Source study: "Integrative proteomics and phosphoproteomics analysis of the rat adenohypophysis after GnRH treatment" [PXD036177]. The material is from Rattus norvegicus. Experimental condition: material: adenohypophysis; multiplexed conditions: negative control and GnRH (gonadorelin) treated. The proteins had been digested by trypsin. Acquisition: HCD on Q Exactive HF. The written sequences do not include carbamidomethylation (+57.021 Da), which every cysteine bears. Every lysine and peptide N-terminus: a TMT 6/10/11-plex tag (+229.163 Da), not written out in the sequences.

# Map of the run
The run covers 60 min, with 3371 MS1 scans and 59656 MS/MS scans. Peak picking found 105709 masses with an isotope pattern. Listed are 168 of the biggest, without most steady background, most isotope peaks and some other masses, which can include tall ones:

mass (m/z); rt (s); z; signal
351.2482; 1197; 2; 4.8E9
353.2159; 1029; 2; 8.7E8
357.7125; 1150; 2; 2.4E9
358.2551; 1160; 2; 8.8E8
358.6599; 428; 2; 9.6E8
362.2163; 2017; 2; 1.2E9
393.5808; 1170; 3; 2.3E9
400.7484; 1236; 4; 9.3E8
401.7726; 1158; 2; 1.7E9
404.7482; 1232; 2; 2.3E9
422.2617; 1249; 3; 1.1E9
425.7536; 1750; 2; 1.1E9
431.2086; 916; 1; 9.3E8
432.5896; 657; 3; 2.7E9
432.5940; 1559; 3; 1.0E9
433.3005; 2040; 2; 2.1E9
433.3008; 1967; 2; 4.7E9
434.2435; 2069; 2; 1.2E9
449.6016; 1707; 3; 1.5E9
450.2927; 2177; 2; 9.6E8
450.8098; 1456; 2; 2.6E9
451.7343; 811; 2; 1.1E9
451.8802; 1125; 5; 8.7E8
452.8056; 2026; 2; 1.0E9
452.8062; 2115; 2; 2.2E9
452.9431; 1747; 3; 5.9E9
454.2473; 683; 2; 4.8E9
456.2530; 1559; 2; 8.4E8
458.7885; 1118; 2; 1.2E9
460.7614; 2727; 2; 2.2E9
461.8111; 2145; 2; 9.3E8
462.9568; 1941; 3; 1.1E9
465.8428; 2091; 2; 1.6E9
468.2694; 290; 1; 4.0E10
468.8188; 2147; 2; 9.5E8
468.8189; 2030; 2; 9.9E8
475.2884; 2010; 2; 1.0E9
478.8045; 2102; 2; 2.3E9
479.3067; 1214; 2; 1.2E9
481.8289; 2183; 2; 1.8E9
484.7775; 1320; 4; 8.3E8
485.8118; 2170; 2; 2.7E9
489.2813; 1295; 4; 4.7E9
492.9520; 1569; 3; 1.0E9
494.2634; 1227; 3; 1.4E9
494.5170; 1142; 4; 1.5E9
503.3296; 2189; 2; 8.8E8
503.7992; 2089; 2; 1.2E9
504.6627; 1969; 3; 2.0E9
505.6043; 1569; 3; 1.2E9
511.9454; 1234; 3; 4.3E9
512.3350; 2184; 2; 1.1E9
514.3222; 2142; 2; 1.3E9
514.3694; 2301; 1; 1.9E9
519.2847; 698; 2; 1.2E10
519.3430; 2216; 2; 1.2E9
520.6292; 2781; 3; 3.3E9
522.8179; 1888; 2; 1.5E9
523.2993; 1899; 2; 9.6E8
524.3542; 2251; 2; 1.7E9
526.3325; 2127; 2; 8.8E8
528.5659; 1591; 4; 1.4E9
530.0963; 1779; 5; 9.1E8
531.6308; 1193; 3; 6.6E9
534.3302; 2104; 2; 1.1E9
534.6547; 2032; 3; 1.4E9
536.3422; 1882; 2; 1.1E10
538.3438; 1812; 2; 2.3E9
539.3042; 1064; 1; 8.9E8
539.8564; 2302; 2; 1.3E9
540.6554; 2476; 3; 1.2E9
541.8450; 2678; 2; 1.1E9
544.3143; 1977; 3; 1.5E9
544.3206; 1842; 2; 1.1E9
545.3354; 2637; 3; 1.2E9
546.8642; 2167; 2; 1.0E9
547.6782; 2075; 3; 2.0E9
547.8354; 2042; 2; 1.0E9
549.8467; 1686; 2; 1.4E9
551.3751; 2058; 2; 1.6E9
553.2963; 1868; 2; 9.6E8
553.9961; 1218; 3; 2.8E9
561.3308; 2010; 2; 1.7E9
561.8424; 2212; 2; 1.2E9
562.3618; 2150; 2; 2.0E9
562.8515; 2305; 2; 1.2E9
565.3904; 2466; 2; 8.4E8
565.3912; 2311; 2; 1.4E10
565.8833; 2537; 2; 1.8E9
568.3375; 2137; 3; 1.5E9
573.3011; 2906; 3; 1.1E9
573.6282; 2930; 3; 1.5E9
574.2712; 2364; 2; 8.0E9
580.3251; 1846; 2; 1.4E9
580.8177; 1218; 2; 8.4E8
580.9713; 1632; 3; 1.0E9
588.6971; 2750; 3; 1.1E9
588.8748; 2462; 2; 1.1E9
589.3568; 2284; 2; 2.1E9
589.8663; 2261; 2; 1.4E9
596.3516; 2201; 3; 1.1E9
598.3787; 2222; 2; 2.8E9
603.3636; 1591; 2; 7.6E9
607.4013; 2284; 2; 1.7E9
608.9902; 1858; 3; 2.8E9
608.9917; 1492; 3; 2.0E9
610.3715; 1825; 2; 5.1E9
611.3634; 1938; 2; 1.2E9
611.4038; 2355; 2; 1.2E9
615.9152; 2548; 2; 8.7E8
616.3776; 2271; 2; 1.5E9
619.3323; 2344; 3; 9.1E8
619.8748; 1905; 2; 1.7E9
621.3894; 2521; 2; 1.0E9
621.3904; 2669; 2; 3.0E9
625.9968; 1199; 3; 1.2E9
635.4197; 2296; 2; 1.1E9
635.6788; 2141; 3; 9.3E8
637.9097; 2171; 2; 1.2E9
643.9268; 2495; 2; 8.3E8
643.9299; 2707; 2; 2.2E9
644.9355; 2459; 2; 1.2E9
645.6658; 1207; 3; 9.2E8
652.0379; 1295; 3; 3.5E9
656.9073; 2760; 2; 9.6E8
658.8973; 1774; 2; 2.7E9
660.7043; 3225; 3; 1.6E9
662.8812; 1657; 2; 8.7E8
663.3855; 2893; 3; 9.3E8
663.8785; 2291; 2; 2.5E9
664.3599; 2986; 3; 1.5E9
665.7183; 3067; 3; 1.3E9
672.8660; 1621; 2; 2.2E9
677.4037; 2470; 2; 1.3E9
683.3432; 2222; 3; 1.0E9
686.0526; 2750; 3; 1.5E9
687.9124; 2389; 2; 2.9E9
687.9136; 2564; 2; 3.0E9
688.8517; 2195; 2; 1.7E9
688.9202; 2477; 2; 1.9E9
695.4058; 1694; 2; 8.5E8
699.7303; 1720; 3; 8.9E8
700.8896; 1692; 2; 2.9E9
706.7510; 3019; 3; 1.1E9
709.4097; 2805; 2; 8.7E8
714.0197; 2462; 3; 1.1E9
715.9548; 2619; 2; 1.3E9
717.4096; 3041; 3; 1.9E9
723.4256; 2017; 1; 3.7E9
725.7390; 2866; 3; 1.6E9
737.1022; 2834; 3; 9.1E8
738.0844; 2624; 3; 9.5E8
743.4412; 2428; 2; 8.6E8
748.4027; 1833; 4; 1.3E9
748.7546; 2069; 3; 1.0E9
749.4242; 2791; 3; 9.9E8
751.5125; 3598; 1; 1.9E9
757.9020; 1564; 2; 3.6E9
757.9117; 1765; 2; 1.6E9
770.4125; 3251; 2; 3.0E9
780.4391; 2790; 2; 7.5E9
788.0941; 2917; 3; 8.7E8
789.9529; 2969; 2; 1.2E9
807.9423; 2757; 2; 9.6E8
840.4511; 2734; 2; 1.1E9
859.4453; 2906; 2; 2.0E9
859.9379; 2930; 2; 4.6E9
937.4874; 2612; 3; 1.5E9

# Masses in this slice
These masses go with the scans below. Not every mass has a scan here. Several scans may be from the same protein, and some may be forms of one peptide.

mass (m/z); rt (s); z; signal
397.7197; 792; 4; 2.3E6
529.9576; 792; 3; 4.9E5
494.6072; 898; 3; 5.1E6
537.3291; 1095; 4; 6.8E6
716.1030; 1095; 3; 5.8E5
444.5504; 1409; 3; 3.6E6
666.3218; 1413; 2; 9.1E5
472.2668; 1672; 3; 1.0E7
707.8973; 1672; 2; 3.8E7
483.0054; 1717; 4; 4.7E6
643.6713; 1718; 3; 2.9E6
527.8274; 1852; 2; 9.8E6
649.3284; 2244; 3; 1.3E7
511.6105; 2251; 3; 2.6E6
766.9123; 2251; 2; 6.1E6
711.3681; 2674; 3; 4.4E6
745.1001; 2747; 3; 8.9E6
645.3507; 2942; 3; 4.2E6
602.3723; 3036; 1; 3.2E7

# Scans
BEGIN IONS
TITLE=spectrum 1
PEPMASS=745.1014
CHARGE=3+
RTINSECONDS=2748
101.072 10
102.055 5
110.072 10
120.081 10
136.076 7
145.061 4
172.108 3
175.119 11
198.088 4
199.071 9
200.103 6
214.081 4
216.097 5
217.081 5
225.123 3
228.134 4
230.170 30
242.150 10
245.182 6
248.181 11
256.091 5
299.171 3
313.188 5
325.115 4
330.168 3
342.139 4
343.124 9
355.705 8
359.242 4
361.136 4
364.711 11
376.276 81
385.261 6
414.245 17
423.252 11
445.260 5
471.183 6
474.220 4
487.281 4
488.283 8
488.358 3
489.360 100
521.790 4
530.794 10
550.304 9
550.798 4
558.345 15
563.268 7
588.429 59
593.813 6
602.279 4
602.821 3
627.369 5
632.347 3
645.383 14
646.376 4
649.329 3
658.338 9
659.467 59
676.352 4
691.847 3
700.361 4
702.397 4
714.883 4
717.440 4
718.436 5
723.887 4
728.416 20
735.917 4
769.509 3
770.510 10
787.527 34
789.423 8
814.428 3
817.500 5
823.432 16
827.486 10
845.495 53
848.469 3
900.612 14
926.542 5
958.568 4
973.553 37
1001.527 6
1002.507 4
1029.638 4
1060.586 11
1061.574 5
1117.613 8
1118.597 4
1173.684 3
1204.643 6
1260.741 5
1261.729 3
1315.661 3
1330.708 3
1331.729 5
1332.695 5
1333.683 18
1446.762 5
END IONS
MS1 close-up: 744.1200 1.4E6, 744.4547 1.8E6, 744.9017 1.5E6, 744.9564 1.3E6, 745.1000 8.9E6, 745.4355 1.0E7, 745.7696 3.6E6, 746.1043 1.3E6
Peptide: GGTLSTVQSGSELQAVLK
Confidence in the match: 0.99
Next best: none in contention
Interpreted peaks:
376.28 y1 +K
489.36 y2 +L
245.18 y2^2
588.43 y3 +V
659.47 y4 +A
787.53 y5 +Q
900.61 y6 +L
1260.74 y10
445.26 b3 +GGT
558.35 b4 +L
645.38 b5 +S
845.50 b7 +TV
973.55 b8 +Q
1060.59 b9 +S
1117.61 b10 +G
1204.64 b11 +S
1333.68 b12 +E
1446.76 b13 +L
735.92 y12-NH3^2
627.37 b5-H2O
728.42 b6-H2O
827.49 b7-H2O
1315.66 b12-H2O
817.50 a7
145.06 int(SG)
172.11 int(QA-CO)
198.09 int(QS-H2O)
199.07 int(SE-H2O)
200.10 int(QA)
216.10 int(QS)
217.08 int(SE)
228.13 int(VQ)
242.15 int(LQ)
299.17 int(QAV)
313.19 int(LQA)
330.17 int(SEL)
361.14 int(SGSE)
101.07 immonium Q
102.06 immonium E
230.17 whole tag

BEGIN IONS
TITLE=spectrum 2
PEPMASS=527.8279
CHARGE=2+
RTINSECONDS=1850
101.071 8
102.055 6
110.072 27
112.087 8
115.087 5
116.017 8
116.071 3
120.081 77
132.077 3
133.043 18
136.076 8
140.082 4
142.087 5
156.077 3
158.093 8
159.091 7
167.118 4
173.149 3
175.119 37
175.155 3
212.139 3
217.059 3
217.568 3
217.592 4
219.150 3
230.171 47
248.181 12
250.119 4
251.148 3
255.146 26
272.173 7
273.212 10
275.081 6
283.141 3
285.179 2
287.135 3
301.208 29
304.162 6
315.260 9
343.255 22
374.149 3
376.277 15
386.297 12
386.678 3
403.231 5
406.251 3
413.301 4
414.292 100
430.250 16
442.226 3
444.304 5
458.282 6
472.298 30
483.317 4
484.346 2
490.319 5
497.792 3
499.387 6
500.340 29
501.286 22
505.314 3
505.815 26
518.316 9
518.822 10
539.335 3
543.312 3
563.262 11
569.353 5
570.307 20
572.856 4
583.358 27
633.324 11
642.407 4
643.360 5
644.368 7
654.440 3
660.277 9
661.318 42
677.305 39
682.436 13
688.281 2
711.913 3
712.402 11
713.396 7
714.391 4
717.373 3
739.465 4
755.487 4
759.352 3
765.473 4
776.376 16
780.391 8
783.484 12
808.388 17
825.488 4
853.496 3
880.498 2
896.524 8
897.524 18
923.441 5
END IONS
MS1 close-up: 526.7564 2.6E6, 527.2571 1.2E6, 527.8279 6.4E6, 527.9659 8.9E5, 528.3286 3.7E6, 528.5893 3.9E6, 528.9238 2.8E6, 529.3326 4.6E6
Peptide: LEPLTPR
Confidence in the match: 0.99
Next best: none in contention
Interpreted peaks:
175.12 y1 +R
272.17 y2 +P
583.36 y5 +PLT
712.40 y6 +E
343.26 b1 +L
472.30 b2 +E
569.35 b3 +P
682.44 b4 +L
783.48 b5 +T
158.09 y1-NH3
255.15 y2-NH3
765.47 b5-H2O
315.26 a1
444.30 a2
654.44 a4
755.49 a5
518.82 precursor-H2O^2
102.06 immonium E
112.09 immonium R-NH3
230.17 whole tag

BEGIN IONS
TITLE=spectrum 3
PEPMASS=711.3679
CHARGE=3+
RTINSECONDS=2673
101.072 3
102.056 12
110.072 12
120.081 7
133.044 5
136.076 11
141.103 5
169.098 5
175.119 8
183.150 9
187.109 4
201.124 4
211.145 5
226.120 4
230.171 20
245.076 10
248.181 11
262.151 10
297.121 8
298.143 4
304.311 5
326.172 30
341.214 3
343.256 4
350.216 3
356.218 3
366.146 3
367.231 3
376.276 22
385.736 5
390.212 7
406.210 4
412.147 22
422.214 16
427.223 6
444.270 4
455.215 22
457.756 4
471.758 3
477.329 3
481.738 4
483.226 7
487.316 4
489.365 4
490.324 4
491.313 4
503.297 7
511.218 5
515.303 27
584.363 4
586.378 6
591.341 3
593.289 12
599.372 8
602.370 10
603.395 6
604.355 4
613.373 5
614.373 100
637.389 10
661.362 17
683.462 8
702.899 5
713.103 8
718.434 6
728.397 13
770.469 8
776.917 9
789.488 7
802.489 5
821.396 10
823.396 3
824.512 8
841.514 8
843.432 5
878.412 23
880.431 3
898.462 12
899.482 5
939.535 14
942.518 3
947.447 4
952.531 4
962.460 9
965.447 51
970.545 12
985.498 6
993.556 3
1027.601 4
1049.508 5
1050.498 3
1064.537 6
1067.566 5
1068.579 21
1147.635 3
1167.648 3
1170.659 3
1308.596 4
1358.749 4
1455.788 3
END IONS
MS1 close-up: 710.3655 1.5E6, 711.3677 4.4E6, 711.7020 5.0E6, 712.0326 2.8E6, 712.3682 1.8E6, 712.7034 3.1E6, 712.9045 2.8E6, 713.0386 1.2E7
Peptide: DGLVPLDEVSGCGTLQSR
Confidence in the match: 0.99
Next best: none in contention
Interpreted peaks:
175.12 y1 +R
262.15 y2 +S
390.21 y3 +Q
503.30 y4 +L
661.36 y6 +GT
821.40 y7 +C
878.41 y8 +G
965.45 y9 +S
483.23 y9^2
1308.60 y12 +DEV
515.30 b3 +DGL
614.37 b4 +V
824.51 b6 +PL
939.54 b7 +D
1068.58 b8 +E
1167.65 b9 +V
947.45 y9-H2O
487.32 a3
586.38 a4
326.17 int(PLD)
367.23 int(GLVP)
455.22 int(PLDE)
101.07 immonium Q
102.06 immonium E
133.04 immonium C(cam)
230.17 whole tag

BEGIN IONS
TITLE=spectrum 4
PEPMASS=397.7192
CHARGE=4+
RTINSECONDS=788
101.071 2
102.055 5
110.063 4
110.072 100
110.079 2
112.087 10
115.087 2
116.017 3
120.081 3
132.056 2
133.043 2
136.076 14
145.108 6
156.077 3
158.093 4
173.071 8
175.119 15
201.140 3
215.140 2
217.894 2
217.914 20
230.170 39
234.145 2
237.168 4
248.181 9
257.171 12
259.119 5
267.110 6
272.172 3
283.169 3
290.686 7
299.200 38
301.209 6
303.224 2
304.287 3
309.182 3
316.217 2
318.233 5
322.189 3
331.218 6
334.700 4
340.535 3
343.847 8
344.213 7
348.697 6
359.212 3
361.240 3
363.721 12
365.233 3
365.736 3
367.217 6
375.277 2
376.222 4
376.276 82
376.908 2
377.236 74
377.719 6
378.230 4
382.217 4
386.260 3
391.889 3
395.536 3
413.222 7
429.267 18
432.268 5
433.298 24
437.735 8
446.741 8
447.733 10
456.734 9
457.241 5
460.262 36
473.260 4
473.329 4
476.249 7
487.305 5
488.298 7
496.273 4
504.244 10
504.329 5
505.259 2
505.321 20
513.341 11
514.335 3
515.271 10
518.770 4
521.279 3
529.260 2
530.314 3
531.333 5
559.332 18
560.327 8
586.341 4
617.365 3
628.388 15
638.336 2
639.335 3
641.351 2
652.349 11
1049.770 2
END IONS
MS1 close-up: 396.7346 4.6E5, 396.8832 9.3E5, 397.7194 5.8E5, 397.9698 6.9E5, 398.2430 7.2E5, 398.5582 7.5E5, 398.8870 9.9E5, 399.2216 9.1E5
Peptide: TEVHESYHK
Confidence in the match: 0.99
Next best: none in contention
Interpreted peaks:
376.28 y1 +K
513.34 y2 +H
257.17 y2^2
382.22 y4^2 +SY
446.74 y5^2 +E
515.27 y6^2 +H
343.85 y6^3
331.22 b1 +T
460.26 b2 +E
559.33 b3 +V
348.70 b4^2 +H
413.22 b5^2 +E
456.73 b6^2 +S
437.74 y5-H2O^2
447.73 b6-H2O^2
529.26 b7-H2O^2
303.22 a1
432.27 a2
531.33 a3
102.06 immonium E
110.07 immonium H
136.08 immonium Y
230.17 whole tag

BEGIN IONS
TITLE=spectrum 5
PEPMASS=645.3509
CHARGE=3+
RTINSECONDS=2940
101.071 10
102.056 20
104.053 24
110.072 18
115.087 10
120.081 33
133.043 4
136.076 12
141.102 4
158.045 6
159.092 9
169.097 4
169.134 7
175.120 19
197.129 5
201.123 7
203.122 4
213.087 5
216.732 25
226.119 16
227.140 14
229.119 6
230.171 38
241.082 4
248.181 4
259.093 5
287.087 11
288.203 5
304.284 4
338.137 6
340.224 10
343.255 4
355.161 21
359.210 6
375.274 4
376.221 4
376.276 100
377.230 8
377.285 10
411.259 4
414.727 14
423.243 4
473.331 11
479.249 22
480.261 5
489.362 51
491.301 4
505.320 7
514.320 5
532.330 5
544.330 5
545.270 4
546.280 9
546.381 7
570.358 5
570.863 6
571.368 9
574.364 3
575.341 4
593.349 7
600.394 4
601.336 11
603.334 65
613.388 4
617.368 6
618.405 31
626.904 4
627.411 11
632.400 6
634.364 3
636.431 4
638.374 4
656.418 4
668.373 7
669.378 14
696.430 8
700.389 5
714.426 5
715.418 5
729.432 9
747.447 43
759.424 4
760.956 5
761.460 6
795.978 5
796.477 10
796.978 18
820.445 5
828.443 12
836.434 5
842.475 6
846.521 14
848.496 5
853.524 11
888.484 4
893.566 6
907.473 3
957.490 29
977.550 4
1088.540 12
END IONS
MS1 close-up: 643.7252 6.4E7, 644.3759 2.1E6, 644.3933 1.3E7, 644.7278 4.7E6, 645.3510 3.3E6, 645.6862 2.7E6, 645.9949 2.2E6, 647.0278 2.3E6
Peptide: FPEPQEMVEELK
Confidence in the match: 0.99
Next best: none in contention
Interpreted peaks:
376.28 y1 +K
489.36 y2 +L
618.41 y3 +E
747.45 y4 +E
846.52 y5 +V
977.55 y6 +M
603.33 b3 +FPE
700.39 b4 +P
828.44 b5 +Q
957.49 b6 +E
1088.54 b7 +M
600.39 y3-H2O
729.43 y4-H2O
575.34 a3
355.16 int(EPQ)
101.07 immonium Q
102.06 immonium E
104.05 immonium M
120.08 immonium F
230.17 whole tag

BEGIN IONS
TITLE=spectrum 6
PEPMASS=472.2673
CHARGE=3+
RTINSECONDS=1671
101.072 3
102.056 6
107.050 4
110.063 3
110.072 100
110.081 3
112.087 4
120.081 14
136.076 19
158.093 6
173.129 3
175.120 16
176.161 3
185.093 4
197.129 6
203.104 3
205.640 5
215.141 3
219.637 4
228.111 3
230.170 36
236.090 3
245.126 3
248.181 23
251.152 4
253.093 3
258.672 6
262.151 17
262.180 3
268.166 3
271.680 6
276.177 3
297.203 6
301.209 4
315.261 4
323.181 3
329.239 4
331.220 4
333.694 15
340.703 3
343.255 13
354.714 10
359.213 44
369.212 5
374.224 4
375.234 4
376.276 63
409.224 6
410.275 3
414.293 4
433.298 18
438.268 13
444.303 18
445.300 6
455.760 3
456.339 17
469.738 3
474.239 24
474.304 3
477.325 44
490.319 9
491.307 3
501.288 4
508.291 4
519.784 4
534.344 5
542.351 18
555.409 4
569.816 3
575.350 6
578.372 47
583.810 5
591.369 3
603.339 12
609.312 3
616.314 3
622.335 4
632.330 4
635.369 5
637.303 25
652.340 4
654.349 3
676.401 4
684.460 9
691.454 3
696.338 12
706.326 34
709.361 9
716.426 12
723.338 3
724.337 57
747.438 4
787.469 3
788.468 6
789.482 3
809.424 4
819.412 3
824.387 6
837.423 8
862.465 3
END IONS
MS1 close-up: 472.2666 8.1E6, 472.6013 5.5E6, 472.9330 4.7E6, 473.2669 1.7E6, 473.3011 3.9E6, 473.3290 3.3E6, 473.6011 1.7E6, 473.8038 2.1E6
Peptide: EDYSITTK
Confidence in the match: 0.99
Next best: none in contention
Interpreted peaks:
376.28 y1 +K
477.33 y2 +T
578.37 y3 +T
691.45 y4 +I
359.21 b1 +E
474.24 b2 +D
637.30 b3 +Y
724.34 b4 +S
837.42 b5 +I
519.78 y7-H2O^2
706.33 b4-H2O
819.41 b5-H2O
331.22 a1
609.31 a3
696.34 a4
809.42 a5
102.06 immonium E
136.08 immonium Y
230.17 whole tag

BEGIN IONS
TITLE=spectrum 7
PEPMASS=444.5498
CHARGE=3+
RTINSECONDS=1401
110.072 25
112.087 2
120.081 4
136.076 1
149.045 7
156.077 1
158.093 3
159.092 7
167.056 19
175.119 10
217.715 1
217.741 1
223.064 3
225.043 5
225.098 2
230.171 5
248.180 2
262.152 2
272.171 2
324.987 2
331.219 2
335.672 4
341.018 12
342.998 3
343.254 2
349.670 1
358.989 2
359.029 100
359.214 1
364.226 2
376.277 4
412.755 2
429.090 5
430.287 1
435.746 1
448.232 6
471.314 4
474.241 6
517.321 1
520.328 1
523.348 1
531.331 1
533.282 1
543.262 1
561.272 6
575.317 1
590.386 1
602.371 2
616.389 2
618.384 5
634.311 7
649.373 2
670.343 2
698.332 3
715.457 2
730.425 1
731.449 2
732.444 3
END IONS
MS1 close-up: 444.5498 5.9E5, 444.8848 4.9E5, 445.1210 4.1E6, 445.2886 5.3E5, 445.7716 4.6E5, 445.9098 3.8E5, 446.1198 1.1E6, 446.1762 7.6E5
Peptide: EDSHWWSR
Confidence in the match: 0.99
Next best: none in contention
Interpreted peaks:
175.12 y1 +R
262.15 y2 +S
448.23 y3 +W
634.31 y4 +W
359.21 b1 +E
474.24 b2 +D
561.27 b3 +S
698.33 b4 +H
349.67 b4^2
158.09 y1-NH3
543.26 b3-H2O
331.22 a1
533.28 a3
110.07 immonium H
112.09 immonium R-NH3
159.09 immonium W
230.17 whole tag

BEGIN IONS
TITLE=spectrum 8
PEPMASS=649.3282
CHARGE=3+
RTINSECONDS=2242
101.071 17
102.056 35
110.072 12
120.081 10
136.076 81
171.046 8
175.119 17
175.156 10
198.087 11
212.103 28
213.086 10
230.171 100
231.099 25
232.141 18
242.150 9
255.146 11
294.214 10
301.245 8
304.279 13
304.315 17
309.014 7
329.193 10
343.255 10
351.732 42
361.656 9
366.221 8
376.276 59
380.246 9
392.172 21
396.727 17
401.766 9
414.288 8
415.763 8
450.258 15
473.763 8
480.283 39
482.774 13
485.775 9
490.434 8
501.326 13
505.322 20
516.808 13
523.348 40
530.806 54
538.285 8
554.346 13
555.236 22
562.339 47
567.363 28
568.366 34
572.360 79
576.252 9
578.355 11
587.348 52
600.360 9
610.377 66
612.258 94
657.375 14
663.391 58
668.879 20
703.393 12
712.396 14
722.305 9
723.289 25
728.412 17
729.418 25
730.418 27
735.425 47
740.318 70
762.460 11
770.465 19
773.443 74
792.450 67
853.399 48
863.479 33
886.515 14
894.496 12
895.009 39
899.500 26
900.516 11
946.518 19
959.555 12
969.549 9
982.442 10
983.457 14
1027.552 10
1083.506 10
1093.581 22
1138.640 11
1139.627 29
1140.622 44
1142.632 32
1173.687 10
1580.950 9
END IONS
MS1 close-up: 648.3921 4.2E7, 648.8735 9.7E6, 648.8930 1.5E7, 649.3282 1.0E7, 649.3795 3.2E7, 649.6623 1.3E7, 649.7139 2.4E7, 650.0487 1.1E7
Peptide: LASAYGATELQGYCGR
Confidence in the match: 0.99
Next best: none in contention
Interpreted peaks:
175.12 y1 +R
232.14 y2 +G
392.17 y3 +C
555.24 y4 +Y
612.26 y5 +G
740.32 y6 +Q
853.40 y7 +L
982.44 y8 +E
343.26 b1 +L
414.29 b2 +A
501.33 b3 +S
572.36 b4 +A
735.43 b5 +Y
792.45 b6 +G
863.48 b7 +A
1093.58 b9 +TE
723.29 y6-NH3
554.35 b4-H2O
946.52 b8-H2O
101.07 immonium Q
102.06 immonium E
136.08 immonium Y
230.17 whole tag
Probably co-isolated: KDGAETLYSFK, charge 3, m/z 649.38; its peaks: y1 376.28, y2 523.35, y3 610.38, y4 773.44, b5 959.56, b7 1173.69

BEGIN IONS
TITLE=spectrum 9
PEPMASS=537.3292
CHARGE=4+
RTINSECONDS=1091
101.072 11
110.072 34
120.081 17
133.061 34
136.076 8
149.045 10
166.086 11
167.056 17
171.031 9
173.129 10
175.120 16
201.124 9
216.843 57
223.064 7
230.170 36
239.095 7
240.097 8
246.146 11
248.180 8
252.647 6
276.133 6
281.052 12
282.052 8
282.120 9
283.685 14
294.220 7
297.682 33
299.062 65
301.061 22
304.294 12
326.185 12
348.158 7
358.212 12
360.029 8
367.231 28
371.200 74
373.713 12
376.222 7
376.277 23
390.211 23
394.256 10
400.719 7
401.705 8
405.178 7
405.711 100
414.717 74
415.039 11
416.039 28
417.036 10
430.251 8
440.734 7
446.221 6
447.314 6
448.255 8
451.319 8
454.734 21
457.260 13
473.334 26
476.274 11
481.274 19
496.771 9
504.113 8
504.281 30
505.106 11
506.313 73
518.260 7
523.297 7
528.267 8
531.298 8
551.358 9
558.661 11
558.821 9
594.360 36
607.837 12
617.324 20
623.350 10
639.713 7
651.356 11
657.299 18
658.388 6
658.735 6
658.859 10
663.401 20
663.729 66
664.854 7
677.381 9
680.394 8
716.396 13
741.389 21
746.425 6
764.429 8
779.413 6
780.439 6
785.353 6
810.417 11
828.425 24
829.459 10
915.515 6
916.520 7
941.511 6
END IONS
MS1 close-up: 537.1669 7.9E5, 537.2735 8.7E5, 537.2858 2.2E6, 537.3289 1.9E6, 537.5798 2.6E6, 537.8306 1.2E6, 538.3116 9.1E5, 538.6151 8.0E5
Peptide: KAEEEAEAKPK
Confidence in the match: 0.90
Next best: none in contention
Interpreted peaks:
376.28 y1 +K
473.33 y2 +P
451.32 y4^2 +AK
551.36 y6^2 +AE
680.39 y8^2 +EE
780.44 y10^2 +AE
294.22 b1^2 +K
394.26 b3^2 +AE
523.30 b5^2 +EE
558.82 b6^2 +A
623.35 b7^2 +E
658.86 b8^2 +A
558.66 b9^3 +K
230.17 whole tag

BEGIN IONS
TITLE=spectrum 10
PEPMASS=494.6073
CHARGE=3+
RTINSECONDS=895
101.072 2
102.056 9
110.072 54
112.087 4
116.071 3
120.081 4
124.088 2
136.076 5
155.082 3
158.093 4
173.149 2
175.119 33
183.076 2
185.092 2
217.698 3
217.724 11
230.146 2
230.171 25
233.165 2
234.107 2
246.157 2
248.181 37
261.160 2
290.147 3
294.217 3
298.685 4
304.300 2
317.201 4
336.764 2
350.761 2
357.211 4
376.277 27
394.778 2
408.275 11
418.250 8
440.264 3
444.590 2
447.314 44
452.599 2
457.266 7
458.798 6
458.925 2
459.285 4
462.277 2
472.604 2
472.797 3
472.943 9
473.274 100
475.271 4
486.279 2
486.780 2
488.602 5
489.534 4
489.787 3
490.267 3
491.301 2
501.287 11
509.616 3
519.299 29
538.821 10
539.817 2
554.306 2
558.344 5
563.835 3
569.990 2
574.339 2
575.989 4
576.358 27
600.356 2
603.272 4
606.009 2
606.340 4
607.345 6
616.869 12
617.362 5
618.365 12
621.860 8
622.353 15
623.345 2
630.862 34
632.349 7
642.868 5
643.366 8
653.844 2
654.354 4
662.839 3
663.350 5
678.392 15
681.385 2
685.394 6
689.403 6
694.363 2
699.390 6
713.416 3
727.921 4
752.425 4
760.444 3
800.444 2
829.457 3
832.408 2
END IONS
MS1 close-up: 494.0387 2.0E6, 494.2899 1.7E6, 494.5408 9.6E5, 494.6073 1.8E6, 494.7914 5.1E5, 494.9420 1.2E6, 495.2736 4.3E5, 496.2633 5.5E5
Peptide: KLDEM(+15.99)TDR
Confidence in the match: 0.90
Next best: none in contention
Interpreted peaks:
175.12 y1 +R
290.15 y2 +D
294.22 b1^2 +K
350.76 b2^2 +L
408.28 b3^2 +D
472.80 b4^2 +E
654.35 b7^2 +M(+15.99)TD
158.09 y1-NH3
603.27 y5-CH4SO
473.27 precursor-CH4SO^3
488.60 precursor-H2O^3
102.06 immonium E
112.09 immonium R-NH3
230.17 whole tag

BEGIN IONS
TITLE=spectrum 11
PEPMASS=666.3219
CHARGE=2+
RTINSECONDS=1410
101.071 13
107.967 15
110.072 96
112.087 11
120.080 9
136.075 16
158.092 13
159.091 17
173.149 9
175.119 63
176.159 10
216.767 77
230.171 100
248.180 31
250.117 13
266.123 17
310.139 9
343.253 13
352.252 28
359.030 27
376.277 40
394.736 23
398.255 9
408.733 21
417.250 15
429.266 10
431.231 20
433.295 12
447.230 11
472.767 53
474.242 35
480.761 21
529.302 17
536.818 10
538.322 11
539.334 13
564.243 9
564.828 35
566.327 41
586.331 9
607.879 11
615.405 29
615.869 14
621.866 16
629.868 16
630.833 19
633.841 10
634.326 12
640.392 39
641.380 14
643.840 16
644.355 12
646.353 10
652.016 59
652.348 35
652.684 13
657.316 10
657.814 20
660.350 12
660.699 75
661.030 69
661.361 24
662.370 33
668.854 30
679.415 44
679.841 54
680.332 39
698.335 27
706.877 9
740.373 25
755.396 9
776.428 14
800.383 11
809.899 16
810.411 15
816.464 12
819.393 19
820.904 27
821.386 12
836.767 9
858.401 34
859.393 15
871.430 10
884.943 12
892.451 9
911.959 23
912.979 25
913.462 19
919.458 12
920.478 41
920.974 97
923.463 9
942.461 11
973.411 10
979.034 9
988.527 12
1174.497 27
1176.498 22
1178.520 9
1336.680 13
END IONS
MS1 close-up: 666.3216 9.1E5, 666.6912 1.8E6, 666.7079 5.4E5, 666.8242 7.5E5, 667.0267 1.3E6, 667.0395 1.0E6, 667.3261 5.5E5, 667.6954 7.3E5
The same neutral mass as scan 7, in a different charge state and at about the same time. Recurring here: that scan's b2, b4 and y1.
Peptide: EDSHWWSR
Confidence in the match: 0.90
Next best: none in contention
Interpreted peaks:
175.12 y1 +R
858.40 y6
474.24 b2 +ED
698.34 b4 +SH
158.09 y1-NH3
657.32 precursor-H2O^2
657.81 precursor-NH3^2
110.07 immonium H
112.09 immonium R-NH3
159.09 immonium W
230.17 whole tag

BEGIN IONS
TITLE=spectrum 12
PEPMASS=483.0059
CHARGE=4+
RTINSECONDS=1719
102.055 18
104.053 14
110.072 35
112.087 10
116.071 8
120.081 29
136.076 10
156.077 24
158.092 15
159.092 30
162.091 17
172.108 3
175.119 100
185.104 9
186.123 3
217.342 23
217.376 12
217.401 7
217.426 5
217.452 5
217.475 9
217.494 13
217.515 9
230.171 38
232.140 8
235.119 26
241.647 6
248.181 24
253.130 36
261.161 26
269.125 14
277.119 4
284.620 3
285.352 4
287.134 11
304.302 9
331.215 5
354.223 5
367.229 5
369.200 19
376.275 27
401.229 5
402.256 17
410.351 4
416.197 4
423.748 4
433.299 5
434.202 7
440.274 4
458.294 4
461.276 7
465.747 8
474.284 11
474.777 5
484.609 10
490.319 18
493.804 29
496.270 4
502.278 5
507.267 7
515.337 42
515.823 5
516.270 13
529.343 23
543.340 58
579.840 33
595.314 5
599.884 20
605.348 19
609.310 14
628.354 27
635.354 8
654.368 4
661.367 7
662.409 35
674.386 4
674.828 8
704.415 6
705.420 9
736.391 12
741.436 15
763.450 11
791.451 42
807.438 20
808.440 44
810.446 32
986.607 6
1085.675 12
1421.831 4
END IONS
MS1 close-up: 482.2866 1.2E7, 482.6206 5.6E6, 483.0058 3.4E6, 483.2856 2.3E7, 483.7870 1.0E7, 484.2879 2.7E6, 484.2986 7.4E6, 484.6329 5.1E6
Peptide: RNTAEETWMVIHGR
Confidence in the match: 0.99
Next best: none in contention
Interpreted peaks:
175.12 y1 +R
232.14 y2 +G
369.20 y3 +H
185.10 y3^2
241.65 y4^2 +I
401.23 b5^2
465.75 b6^2 +E
516.27 b7^2 +T
609.31 b8^2 +W
674.83 b9^2 +M
158.09 y1-NH3
507.27 b7-H2O^2
269.13 int(NTA-H2O)
287.13 int(NTA)
102.06 immonium E
104.05 immonium M
110.07 immonium H
112.09 immonium R-NH3
159.09 immonium W
230.17 whole tag

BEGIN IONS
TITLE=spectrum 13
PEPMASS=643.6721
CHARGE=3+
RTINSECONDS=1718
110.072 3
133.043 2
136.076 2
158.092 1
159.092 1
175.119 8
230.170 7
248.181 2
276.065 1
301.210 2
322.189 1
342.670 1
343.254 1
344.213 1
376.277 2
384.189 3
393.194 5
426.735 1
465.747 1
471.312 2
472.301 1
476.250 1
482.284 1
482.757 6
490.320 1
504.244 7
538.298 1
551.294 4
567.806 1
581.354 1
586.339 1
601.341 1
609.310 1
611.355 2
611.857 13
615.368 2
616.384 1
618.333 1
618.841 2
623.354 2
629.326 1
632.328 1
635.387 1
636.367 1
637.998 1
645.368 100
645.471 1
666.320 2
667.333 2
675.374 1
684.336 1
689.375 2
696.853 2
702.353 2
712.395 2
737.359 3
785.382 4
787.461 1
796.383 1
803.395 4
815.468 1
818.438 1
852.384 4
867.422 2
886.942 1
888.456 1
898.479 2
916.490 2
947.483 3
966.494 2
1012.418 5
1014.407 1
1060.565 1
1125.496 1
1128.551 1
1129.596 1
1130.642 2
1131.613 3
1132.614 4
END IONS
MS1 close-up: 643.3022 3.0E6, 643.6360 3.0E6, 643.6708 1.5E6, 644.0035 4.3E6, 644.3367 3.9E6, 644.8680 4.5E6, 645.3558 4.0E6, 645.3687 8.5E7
The same neutral mass as scan 12, at another charge and at about the same time. The peaks in common include that scan's b6^2, b8^2 and y1.
Peptide: RNTAEETWMVIHGR
Confidence in the match: 0.90
Next best: none in contention
Interpreted peaks:
175.12 y1 +R
482.28 y4 +IHG
581.35 y5 +V
712.40 y6 +M
898.48 y7 +W
465.75 b6^2
609.31 b8^2 +TW
158.09 y1-NH3
666.32 b9-NH3^2
638.00 precursor-NH3^3
110.07 immonium H
159.09 immonium W
230.17 whole tag
Probably co-isolated: NCPTTICDADTQFR, charge 3, m/z 643.30; its peaks: y2 322.19, b2 504.24, y4 551.29, y6 737.36, b5 803.40, y7 852.38, y8 1012.42, y9 1125.50

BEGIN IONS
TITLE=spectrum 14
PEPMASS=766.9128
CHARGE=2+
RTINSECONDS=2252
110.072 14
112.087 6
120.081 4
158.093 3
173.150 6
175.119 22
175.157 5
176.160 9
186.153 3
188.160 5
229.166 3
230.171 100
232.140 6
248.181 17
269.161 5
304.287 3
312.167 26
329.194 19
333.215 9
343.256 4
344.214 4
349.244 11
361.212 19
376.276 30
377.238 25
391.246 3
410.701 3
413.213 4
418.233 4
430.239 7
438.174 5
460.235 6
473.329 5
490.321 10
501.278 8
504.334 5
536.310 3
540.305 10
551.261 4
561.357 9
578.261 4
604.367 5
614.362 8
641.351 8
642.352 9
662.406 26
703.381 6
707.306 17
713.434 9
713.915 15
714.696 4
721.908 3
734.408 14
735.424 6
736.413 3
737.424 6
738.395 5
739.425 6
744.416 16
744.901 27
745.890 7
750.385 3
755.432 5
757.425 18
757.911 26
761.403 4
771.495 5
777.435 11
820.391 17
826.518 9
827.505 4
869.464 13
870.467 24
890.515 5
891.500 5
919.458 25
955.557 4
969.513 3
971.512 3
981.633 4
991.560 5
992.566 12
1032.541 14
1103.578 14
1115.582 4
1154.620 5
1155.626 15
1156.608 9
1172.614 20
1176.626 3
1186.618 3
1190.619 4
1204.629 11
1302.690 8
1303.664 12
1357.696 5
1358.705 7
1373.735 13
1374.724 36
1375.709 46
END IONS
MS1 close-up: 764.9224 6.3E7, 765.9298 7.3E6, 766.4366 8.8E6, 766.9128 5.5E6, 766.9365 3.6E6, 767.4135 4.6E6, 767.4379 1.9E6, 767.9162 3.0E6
Peptide: MGCEIVIATPGR
Confidence in the match: 0.99
Next best: none in contention
Interpreted peaks:
175.12 y1 +R
232.14 y2 +G
329.19 y3 +P
430.24 y4 +T
501.28 y5 +A
614.36 y6 +I
713.43 y7 +V
826.52 y8 +I
955.56 y9 +E
1115.58 y10 +C
1172.61 y11 +G
361.21 b1 +M
418.23 b2 +G
578.26 b3 +C
707.31 b4 +E
820.39 b5 +I
919.46 b6 +V
1032.54 b7 +I
1103.58 b8 +A
1204.63 b9 +T
1358.71 b11 +PG
158.09 y1-NH3
312.17 y3-NH3
413.21 y4-NH3
1186.62 b9-H2O
333.22 a1
1176.63 a9
757.91 precursor-H2O^2
112.09 immonium R-NH3
230.17 whole tag
Probably co-isolated: FYTIDTGQK, charge 2, m/z 765.93; its peaks: y1 376.28, y2 504.33, b2 540.31, y3 561.36, b3 641.35, y4 662.41, y5 777.44, b5 869.46, y6 890.52, y7 991.56, y8 1154.62

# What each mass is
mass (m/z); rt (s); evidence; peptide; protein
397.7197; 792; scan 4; TEVHESYHK; Acox1
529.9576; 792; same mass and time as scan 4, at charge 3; TEVHESYHK; Acox1
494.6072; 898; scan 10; KLDEM(+15.99)TDR; Ddx23
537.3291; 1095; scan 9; KAEEEAEAKPK; Ddx23
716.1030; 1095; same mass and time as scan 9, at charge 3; KAEEEAEAKPK; Ddx23
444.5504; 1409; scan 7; EDSHWWSR; Afg3l2
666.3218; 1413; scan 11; EDSHWWSR; Afg3l2
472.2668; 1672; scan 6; EDYSITTK; Ddx23
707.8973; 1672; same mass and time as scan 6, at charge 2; EDYSITTK; Ddx23
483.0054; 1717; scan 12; RNTAEETWMVIHGR; Cyb5b
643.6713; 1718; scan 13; RNTAEETWMVIHGR; Cyb5b
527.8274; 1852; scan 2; LEPLTPR; Sphk2
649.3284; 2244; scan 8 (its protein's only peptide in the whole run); LASAYGATELQGYCGR; Lgals3bp (rests on one peptide)
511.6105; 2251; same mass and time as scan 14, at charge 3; MGCEIVIATPGR; Ddx23
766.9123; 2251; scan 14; MGCEIVIATPGR; Ddx23
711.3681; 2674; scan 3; DGLVPLDEVSGCGTLQSR; Sphk2
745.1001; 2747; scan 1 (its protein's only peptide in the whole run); GGTLSTVQSGSELQAVLK; Clec14a (rests on one peptide)
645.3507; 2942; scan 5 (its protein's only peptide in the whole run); FPEPQEMVEELK; Selenoh (rests on one peptide)
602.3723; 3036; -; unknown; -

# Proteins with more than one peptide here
- Scans 2 and 3: 2 peptides of sphingosine kinase (Sphk2, A6JB73). These scans cover residues 54-71 and 573-579 of its 616 residues.
- Scans 6, 9, 10 and 14: 4 peptides of Probable ATP-dependent RNA helicase DDX23 (Ddx23, A6KC96). These scans cover residues 151-161, 360-367, 374-381 and 516-527 of its 819 residues.